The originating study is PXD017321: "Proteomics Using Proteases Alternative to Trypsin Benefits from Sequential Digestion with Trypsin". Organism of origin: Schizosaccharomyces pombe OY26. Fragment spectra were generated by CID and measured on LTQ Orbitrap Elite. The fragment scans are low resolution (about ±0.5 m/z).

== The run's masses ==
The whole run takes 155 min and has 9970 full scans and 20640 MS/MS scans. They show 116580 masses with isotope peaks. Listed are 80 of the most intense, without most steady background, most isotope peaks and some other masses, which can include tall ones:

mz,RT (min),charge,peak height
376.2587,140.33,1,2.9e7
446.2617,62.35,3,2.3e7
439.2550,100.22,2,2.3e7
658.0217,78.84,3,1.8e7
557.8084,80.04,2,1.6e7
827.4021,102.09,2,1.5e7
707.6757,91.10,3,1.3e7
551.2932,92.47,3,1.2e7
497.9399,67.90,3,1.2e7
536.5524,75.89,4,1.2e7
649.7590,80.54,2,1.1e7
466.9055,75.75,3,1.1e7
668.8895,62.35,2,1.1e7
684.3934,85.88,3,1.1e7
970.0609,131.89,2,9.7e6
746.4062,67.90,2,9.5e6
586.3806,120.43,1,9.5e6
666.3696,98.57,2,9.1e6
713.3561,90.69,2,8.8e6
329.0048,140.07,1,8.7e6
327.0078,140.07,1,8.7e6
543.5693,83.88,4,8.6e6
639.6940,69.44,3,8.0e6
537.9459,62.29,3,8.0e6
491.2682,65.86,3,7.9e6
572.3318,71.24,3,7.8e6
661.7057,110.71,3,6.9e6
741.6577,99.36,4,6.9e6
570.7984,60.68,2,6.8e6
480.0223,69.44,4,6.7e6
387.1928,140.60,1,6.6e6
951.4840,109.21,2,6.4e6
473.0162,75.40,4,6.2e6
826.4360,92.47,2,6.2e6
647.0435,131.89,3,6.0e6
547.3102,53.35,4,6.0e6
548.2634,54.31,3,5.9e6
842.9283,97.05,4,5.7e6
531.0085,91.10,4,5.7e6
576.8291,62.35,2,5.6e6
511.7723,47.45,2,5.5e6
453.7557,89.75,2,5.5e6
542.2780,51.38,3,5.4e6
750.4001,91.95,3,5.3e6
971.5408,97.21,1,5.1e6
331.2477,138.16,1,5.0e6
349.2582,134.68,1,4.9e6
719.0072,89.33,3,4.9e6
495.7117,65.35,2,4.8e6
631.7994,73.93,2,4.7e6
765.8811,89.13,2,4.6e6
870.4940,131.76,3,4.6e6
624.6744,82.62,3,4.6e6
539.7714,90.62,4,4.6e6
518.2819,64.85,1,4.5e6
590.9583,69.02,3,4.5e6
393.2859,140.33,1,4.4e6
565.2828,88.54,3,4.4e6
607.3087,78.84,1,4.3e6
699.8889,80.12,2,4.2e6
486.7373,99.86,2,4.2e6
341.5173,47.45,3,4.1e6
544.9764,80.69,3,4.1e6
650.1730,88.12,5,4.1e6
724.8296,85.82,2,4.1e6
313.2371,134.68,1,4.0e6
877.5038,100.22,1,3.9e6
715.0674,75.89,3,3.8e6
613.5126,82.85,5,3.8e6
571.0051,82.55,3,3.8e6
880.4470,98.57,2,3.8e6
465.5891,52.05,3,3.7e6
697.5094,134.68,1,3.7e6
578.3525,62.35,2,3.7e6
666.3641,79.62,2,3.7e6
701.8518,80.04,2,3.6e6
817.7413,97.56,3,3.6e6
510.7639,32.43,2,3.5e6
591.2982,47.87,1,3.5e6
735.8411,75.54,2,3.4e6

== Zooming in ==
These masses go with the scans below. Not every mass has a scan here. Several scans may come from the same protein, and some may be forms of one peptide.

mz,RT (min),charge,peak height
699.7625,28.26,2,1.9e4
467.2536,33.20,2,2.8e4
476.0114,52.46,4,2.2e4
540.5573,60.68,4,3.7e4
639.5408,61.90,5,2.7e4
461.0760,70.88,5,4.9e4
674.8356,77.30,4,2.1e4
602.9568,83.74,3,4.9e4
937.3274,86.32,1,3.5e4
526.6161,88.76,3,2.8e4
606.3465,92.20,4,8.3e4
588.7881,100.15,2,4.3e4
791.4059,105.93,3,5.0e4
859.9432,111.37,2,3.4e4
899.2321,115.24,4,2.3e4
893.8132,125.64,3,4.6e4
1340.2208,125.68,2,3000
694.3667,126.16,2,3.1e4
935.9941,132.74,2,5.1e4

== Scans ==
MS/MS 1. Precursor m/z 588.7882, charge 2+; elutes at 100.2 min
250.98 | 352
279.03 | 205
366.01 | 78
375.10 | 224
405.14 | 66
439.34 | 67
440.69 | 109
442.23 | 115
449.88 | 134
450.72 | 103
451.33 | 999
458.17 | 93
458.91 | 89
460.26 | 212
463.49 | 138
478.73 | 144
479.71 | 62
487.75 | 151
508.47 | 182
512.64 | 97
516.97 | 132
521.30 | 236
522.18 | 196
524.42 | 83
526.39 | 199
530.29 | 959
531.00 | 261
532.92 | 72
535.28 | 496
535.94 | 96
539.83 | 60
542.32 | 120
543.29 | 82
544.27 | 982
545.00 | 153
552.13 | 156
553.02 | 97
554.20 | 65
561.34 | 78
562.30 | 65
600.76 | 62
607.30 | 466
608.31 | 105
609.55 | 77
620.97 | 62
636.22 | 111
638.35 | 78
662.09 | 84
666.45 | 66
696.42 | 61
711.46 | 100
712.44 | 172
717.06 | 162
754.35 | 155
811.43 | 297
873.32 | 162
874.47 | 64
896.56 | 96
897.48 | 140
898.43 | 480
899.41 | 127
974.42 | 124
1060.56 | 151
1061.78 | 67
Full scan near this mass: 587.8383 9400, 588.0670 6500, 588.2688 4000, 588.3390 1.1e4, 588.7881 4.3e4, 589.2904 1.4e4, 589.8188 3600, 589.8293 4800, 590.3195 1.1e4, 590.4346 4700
Identified fragments:
a(2)	250.98
b(2)	279.03
b(3)	366.01
b(4)-H2O	405.14
y(4)-H2O	442.23
y(8)++	449.88
y(4)	460.26
b(9)++	544.27
b(5)-H2O	552.13
y(5)	607.30
y(5) isotope	608.31
y(6)	754.35
y(7)	811.43
b(7)	873.32
b(7) isotope	874.47
y(8)	898.43
y(8) isotope	899.41
b(8)	974.42
Plausible peptides:
1. DYSGFFRTLA 0.99

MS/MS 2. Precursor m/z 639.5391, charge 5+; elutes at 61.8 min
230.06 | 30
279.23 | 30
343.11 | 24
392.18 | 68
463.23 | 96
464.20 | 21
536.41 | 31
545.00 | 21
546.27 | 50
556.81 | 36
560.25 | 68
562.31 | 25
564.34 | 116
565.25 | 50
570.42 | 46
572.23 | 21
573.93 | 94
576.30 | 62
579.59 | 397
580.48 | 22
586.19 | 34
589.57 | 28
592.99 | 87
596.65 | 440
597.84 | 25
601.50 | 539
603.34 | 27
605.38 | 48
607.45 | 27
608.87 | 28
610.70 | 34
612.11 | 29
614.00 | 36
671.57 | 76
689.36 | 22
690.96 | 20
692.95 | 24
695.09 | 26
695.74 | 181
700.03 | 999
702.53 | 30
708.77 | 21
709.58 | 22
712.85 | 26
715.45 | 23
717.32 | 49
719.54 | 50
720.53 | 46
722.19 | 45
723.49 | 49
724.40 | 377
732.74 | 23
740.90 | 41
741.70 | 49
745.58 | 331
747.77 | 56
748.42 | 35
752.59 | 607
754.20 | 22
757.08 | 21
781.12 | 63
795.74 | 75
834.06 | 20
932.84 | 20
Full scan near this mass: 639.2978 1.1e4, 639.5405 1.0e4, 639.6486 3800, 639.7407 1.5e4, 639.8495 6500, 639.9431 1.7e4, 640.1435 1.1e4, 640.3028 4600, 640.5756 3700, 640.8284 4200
Identified fragments: none made
Plausible peptides: unknown

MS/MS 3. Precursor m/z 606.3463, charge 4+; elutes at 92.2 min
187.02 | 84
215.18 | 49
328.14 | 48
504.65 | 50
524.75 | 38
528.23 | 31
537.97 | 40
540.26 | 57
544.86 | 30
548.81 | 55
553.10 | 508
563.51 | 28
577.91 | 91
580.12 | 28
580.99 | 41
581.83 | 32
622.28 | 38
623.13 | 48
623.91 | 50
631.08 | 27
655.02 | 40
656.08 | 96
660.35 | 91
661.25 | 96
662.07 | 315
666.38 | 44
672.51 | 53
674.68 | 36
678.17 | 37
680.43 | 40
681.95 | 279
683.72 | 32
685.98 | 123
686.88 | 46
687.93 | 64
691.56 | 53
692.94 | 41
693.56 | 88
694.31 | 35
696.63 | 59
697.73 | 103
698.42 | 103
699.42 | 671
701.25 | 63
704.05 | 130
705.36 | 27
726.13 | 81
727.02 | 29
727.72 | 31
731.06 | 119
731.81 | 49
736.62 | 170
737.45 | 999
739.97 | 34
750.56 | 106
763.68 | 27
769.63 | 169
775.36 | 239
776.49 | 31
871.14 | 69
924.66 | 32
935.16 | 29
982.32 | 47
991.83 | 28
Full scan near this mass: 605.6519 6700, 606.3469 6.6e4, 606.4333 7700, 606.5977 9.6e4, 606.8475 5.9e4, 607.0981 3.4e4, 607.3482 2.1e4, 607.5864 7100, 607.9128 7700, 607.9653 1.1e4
Identified fragments:
a(2)	187.02
b(2)	215.18
b(3)	328.14
y(6)-NH3	660.35
b(6)-NH3	666.38
b(11)++	672.51
y(12)++	685.98
b(8)	924.66
Plausible peptides:
1. DVLLNKLQKYQATVMRGAFKV 0.99

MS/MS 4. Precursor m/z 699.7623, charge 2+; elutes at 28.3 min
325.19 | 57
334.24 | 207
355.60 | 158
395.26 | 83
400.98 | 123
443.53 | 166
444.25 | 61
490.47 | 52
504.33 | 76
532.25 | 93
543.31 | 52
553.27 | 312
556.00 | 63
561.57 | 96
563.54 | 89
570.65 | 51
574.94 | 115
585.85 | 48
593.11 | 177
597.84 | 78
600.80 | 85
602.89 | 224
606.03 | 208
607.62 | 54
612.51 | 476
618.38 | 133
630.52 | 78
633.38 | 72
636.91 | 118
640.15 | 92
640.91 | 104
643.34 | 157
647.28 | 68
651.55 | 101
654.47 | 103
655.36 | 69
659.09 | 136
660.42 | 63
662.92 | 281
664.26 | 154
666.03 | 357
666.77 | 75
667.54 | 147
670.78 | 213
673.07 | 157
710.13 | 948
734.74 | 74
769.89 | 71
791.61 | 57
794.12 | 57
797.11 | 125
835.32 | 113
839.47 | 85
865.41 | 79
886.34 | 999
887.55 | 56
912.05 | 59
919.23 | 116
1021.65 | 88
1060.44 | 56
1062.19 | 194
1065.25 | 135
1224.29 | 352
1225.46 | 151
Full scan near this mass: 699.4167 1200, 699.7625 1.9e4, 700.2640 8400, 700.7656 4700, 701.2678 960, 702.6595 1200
Identified fragments: none made
Plausible peptides: no confident match

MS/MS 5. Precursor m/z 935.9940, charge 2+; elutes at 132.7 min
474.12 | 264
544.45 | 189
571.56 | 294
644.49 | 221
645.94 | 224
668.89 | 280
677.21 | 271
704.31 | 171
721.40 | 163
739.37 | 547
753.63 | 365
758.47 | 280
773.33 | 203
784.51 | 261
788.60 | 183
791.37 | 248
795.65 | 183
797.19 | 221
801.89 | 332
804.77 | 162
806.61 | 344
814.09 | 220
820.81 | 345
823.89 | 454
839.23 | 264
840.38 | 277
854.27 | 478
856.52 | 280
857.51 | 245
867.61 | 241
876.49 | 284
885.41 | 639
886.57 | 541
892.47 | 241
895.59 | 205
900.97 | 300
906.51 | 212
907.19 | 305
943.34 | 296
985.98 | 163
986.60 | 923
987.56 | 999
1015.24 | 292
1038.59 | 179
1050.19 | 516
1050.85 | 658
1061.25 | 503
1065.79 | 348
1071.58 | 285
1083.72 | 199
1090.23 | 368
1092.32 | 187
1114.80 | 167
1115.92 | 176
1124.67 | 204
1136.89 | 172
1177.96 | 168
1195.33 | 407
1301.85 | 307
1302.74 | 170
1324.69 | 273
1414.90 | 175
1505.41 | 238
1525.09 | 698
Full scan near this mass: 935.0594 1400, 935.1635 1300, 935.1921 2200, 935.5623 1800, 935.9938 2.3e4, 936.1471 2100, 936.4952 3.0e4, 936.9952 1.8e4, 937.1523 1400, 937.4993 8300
Identified fragments:
b(6)	571.56
y(6)	677.21
b(7)-H2O	739.37
b(8)-H2O	867.61
b(8)	885.41
y(9)	986.60
y(10)	1114.80
Plausible peptides:
1. DTLGALWQPVLETVSLE 0.85

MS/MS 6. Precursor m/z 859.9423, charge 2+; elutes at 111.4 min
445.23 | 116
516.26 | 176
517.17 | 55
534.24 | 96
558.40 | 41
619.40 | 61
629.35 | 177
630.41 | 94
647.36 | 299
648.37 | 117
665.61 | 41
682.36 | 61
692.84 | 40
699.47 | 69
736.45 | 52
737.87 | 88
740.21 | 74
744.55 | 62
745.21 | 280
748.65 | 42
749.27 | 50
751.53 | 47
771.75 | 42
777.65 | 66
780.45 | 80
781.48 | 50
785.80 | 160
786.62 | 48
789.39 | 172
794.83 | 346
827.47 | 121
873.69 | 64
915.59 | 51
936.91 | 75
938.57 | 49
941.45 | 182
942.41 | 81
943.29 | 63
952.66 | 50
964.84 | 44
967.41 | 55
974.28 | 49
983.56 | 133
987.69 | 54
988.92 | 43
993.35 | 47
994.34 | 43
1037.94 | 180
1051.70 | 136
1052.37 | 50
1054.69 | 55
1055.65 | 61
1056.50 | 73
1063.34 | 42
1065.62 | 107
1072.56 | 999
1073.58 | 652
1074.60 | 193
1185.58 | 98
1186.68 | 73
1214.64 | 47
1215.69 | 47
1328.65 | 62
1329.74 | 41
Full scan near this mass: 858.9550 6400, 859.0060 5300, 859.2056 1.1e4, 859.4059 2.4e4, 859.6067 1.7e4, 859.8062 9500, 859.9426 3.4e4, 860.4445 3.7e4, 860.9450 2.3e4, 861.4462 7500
Identified fragments:
b(5)-H2O	516.26
b(5)-H2O isotope	517.17
b(5)	534.24
a(6)	619.40
b(6)-H2O	629.35
b(6)-H2O isotope	630.41
b(6)	647.36
b(6) isotope	648.37
b(7)	744.55
b(14)++	794.83
y(9)	1072.56
y(9) isotope	1073.58
y(10)	1185.58
b(11)	1214.64
b(12)	1328.65
b(12) isotope	1329.74
Plausible peptides:
1. DLASFIPDNKLNC(cam)VI 0.90

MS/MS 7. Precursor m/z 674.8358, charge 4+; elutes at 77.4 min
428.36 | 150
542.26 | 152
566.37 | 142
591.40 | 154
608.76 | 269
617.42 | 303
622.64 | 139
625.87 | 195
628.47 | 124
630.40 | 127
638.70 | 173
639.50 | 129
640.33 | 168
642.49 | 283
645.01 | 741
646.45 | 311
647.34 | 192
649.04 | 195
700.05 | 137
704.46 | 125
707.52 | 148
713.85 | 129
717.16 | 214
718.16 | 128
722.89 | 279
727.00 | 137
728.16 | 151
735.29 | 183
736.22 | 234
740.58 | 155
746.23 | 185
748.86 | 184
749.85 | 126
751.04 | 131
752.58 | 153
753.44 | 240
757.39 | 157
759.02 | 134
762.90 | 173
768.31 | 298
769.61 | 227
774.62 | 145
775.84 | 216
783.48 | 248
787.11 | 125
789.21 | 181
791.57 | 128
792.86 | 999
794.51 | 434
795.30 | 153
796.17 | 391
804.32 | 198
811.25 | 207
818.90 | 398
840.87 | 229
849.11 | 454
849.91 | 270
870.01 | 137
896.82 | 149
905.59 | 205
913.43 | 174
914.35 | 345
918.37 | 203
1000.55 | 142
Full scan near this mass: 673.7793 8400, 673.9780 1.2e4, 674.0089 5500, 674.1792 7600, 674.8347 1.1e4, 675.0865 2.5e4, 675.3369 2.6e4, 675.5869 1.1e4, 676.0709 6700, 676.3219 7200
Identified fragments:
b(4)	428.36
y(5)	591.40
y(13)++	735.29
b(14)++	775.84
y(7)	791.57
y(14)++	792.86
y(22)+++	818.90
y(15)++	849.11
b(16)++	896.82
y(16)++	913.43
b(9) or y(9)-NH3	1000.55
Plausible peptides:
1. DKAIEDAQELNGEHEILEAMKNKA 0.99

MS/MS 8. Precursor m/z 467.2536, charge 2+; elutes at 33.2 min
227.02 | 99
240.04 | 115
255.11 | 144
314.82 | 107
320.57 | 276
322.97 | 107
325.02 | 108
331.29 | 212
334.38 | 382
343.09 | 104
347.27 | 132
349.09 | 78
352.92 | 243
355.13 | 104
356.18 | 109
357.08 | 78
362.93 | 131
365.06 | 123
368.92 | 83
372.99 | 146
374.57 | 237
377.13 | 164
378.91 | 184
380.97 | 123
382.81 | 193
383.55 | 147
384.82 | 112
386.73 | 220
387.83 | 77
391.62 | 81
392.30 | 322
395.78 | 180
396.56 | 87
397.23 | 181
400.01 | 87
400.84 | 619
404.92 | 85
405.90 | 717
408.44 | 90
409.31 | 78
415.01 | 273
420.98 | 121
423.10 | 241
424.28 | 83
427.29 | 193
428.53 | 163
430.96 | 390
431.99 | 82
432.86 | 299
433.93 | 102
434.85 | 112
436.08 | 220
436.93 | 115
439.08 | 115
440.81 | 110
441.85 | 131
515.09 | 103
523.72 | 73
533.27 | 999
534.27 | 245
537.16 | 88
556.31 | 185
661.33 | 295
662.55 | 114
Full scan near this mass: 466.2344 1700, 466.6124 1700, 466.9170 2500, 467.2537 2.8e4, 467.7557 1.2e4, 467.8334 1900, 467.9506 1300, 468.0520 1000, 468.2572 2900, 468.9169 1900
Identified fragments:
b(2)-H2O	255.11
y(5)	533.27
y(5) isotope	534.27
y(6)	661.33
Plausible peptides:
1. (ac)-TEKARTVS 0.99

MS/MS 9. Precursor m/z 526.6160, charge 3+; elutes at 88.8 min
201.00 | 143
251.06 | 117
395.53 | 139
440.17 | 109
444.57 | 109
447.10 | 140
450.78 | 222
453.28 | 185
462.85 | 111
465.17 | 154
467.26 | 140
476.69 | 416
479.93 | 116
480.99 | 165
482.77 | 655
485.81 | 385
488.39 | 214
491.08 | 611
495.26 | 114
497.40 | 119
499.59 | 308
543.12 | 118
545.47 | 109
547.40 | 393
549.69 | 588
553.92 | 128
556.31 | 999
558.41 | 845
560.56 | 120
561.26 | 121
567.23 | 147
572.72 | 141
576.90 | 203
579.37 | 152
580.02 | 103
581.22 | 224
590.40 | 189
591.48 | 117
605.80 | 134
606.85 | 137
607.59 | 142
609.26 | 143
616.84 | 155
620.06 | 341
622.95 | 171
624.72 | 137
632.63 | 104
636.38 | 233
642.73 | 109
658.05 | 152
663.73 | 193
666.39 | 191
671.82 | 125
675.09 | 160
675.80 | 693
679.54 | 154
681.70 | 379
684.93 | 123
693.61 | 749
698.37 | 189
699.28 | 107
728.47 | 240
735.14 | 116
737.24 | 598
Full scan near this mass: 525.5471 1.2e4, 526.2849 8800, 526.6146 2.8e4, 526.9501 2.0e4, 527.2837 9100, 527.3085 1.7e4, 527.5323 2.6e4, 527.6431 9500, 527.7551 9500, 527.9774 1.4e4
Identified fragments:
y(9)++	543.12
y(10)++	606.85
b(5)	609.26
b(10)++	620.06
y(11)++	675.80
b(11)++	693.61
y(6)	728.47
b(12)++	737.24
Plausible peptides:
1. DIHKDLQKLFFSS 0.95

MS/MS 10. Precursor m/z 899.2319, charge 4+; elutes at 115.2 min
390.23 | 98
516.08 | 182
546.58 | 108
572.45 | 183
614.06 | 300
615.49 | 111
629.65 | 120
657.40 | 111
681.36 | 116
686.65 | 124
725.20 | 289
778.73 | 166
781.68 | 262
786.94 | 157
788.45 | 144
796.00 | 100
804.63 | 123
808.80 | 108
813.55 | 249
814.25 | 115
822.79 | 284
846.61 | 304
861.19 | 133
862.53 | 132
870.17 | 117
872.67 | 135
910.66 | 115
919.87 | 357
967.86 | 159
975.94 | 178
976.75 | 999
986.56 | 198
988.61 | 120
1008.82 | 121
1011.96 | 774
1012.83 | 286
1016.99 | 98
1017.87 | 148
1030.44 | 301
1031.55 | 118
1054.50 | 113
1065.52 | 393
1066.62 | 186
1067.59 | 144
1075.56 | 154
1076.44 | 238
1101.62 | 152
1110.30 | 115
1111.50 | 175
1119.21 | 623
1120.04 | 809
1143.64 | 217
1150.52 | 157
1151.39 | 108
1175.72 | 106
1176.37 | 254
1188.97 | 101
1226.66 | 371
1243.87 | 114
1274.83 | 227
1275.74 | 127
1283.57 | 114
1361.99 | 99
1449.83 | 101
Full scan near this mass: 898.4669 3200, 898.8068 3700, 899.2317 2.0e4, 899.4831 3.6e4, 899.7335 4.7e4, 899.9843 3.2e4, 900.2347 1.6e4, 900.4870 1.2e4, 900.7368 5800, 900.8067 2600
Identified fragments:
b(9)++ or y(9)++	516.08
b(10)++	572.45
y(6)-NH3	657.40
y(12)++	681.36
y(14)++	781.68
b(14)++	786.94
y(7)	788.45
b(16)-H2O++	870.17
y(16)++	919.87
y(17)++	975.94
y(18)++	1011.96
b(18)++ or b(27)+++	1016.99
y(9) or b(9)	1030.44
y(29)+++	1065.52
y(19)++	1075.56
y(20)++	1119.21
b(10)	1143.64
y(21)++	1175.72
y(22)++ or b(11)-H2O	1226.66
y(11)	1274.83
y(11) isotope	1275.74
Plausible peptides:
1. (ac)-TEKARTVSDLTISQAIFELSSPFLENKSQKAL 0.98

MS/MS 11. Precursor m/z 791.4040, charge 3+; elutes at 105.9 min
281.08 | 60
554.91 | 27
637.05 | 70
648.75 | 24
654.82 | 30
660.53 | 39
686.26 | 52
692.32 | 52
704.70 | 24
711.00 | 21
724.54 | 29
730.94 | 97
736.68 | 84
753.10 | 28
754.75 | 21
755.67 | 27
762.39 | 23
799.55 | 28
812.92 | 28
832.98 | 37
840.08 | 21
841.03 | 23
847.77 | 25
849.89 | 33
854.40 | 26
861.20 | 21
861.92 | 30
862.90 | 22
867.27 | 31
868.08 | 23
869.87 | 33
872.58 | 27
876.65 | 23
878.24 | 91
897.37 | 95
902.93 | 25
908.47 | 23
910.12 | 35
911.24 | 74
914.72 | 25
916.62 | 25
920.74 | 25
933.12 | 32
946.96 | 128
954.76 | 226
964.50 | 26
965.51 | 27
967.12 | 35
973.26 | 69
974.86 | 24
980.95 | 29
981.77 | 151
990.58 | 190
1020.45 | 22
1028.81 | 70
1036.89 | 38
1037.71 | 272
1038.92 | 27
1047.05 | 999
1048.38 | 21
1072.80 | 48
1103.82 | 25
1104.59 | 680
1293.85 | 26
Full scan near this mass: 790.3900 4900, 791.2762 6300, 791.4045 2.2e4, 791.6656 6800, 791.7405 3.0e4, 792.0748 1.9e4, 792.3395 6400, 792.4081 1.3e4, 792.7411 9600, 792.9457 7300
Identified fragments:
y(2)	281.08
b(20)+++	736.68
b(17)++	946.96
b(8)	964.50
y(9)	965.51
y(19)++	1072.80
b(11)	1293.85
Plausible peptides:
1. DLAPLYKYLSENPKTSASIDF 0.99

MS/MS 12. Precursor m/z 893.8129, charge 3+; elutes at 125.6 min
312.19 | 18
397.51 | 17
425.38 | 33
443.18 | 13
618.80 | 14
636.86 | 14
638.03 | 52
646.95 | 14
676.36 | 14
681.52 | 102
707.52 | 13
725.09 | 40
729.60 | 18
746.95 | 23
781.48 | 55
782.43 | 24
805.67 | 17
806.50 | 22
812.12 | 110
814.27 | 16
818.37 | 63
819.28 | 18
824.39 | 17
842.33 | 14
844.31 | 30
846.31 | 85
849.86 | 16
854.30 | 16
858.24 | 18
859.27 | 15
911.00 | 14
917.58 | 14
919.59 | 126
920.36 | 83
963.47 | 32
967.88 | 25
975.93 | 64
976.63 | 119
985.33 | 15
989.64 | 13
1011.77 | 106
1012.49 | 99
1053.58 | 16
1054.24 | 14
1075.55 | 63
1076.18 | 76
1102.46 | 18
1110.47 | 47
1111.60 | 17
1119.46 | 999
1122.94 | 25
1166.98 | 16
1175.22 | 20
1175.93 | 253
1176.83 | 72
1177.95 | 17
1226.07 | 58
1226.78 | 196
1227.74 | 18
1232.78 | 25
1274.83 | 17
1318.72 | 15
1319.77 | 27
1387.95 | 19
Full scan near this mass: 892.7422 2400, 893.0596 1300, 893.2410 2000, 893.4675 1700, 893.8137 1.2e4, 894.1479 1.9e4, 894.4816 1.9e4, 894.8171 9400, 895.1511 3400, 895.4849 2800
Compared with scan 10, this peptide measures about 914.48 Da lighter. Shared peaks include scan 10's y(12)++, y(14)++, y(16)++, y(17)++, y(18)++, y(19)++, y(20)++ and y(21)++.
Identified fragments:
b(4)-H2O	425.38
y(11)++	638.03
y(12)++	681.52
y(13)++	725.09
y(14)++	781.48
y(22)-H2O+++ or y(22)-NH3+++	812.12
y(15)++	846.31
y(16)++	919.59
y(17)++	975.93
y(18)++	1011.77
y(9)-H2O	1012.49
y(19)++	1075.55
y(20)++	1119.46
y(21)++	1175.93
y(22)++	1226.07
Plausible peptides:
1. DLTISQAIFELSSPFLENKSQKAL 0.99

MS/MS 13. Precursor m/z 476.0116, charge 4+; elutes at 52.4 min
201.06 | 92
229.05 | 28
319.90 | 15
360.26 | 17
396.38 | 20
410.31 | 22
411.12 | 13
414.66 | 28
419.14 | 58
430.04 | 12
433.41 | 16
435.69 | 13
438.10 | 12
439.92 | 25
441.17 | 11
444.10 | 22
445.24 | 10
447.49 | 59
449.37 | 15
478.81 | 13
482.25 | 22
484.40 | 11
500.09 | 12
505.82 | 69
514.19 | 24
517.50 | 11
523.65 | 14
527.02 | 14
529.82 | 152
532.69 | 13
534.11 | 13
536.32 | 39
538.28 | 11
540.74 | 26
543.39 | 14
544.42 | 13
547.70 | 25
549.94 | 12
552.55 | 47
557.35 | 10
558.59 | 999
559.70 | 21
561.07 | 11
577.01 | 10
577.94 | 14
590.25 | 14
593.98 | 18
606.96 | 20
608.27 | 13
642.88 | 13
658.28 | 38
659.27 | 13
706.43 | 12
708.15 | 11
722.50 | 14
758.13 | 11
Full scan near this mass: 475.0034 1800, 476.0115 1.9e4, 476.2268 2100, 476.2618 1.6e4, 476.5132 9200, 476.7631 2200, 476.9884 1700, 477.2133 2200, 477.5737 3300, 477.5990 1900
Identified fragments:
a(2)	201.06
b(2)	229.05
y(10)+++	396.38
y(7)++	410.31
y(13)+++	505.82
y(15)+++	558.59
y(11)++	658.28
Plausible peptides:
1. DLSAAKETEHLFAKKGR 0.99

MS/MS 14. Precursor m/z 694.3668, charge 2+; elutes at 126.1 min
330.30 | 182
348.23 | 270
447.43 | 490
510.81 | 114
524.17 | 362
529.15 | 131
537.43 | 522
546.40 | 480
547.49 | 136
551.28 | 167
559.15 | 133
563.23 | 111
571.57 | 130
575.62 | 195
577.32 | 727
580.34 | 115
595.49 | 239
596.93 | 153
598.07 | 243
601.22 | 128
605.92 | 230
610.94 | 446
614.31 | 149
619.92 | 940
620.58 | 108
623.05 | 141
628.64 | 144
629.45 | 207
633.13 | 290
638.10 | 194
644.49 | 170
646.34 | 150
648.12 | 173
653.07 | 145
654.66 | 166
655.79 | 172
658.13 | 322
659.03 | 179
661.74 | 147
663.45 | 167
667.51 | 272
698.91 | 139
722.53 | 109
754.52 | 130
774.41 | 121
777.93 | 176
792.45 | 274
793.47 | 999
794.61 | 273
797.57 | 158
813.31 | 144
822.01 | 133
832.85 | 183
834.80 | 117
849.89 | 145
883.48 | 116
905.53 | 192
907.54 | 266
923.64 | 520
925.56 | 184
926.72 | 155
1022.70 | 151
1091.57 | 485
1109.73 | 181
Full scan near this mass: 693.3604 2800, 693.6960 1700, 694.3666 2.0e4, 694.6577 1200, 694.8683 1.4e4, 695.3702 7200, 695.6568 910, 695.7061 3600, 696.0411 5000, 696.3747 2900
Identified fragments:
b(3)-H2O	330.30
b(3)	348.23
b(4)	447.43
b(5)	575.62
y(5)	595.49
y(11)++	638.10
b(6)	722.53
b(7)	793.47
b(7) isotope	794.61
b(8)	907.54
y(9)-H2O	1022.70
b(10)-H2O	1091.57
b(10)	1109.73
Plausible peptides:
1. (ac)-ASFVKFANTTFL 0.99

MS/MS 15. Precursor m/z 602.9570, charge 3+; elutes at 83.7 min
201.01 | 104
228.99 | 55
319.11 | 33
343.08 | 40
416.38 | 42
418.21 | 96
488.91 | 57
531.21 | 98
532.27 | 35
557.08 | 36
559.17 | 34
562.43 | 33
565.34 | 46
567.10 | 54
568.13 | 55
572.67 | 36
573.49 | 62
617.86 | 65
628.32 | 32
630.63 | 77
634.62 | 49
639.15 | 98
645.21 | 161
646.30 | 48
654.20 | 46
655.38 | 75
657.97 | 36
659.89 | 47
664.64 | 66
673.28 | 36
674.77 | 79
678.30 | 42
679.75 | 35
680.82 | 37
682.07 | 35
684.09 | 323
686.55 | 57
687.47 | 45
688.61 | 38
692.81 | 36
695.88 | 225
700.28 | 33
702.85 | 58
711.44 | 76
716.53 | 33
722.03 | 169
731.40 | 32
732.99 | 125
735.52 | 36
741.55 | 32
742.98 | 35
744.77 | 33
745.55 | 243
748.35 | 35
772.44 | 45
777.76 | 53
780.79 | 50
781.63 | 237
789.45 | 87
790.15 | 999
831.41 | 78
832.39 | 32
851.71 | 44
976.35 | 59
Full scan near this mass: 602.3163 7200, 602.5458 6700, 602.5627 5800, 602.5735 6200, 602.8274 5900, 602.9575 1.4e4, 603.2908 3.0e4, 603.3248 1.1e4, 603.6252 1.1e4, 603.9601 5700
Identified fragments:
a(2)	201.01
b(2)	228.99
y(2)	319.11
b(3)	343.08
y(3)	418.21
y(4)	531.21
y(4) isotope	532.27
b(11)++	639.15
y(5)	645.21
y(5) isotope	646.30
y(12)++	732.99
y(13)++	790.15
y(6)	831.41
y(6) isotope	832.39
b(9)	976.35
Plausible peptides:
1. DINVHPDGQWNIVYH 0.99

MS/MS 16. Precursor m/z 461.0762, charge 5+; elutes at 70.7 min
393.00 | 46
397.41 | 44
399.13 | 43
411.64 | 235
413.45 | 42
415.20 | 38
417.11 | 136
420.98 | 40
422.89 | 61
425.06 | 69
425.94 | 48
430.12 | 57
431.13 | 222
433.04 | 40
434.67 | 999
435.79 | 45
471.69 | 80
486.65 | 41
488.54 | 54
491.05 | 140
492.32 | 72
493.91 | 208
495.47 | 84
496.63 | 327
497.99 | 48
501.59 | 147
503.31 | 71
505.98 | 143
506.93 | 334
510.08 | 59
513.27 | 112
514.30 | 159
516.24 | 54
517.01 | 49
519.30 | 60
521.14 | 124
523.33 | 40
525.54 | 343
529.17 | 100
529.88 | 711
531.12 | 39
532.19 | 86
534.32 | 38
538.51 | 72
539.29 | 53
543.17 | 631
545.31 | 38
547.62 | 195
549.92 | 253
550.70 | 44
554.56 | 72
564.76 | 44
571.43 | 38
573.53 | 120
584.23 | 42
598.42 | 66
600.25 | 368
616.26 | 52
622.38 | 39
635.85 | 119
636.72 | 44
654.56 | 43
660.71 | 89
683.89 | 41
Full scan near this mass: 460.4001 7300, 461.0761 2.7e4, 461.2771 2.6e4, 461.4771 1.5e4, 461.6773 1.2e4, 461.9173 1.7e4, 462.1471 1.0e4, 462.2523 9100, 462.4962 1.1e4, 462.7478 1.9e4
Identified fragments: none made
Plausible peptides: none found

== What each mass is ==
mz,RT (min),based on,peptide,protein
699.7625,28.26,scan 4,unknown,-
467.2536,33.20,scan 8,(ac)-TEKARTVS,rpn7
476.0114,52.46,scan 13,DLSAAKETEHLFAKKGR,ptf1
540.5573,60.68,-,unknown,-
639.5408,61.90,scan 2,unknown,-
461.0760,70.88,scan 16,unknown,-
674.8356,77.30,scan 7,DKAIEDAQELNGEHEILEAMKNKA,rpn7
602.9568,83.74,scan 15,DINVHPDGQWNIVYH,ptf1
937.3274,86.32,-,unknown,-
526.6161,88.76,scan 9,DIHKDLQKLFFSS,ptf1
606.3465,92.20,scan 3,DVLLNKLQKYQATVMRGAFKV,rpn7
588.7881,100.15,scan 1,DYSGFFRTLA,rpn7
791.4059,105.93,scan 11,DLAPLYKYLSENPKTSASIDF,rpn7
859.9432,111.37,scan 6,DLASFIPDNKLNC(cam)VI,rpn7
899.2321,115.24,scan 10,(ac)-TEKARTVSDLTISQAIFELSSPFLENKSQKAL,rpn7
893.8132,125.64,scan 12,DLTISQAIFELSSPFLENKSQKAL,rpn7
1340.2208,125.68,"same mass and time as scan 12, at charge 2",DLTISQAIFELSSPFLENKSQKAL,rpn7
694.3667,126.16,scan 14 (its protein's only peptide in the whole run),(ac)-ASFVKFANTTFL,SPAC323.04 (rests on one peptide)
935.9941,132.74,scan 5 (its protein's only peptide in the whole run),DTLGALWQPVLETVSLE,sfh1 (rests on one peptide)

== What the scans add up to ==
- Scans 1, 3, 6, 7, 8, 10, 11 and 12: 8 peptides of 26S proteasome regulatory subunit rpn7 (rpn7, Q10335). These scans cover residues 2-33, 44-64, 84-107, 269-278, 336-350 and 377-397 of its 397 residues.
- Scans 9, 13 and 15: 3 peptides of Pdp3-interacting factor 1 (ptf1, Q9P6N2). These scans cover residues 130-144, 180-196 and 217-229 of its 229 residues.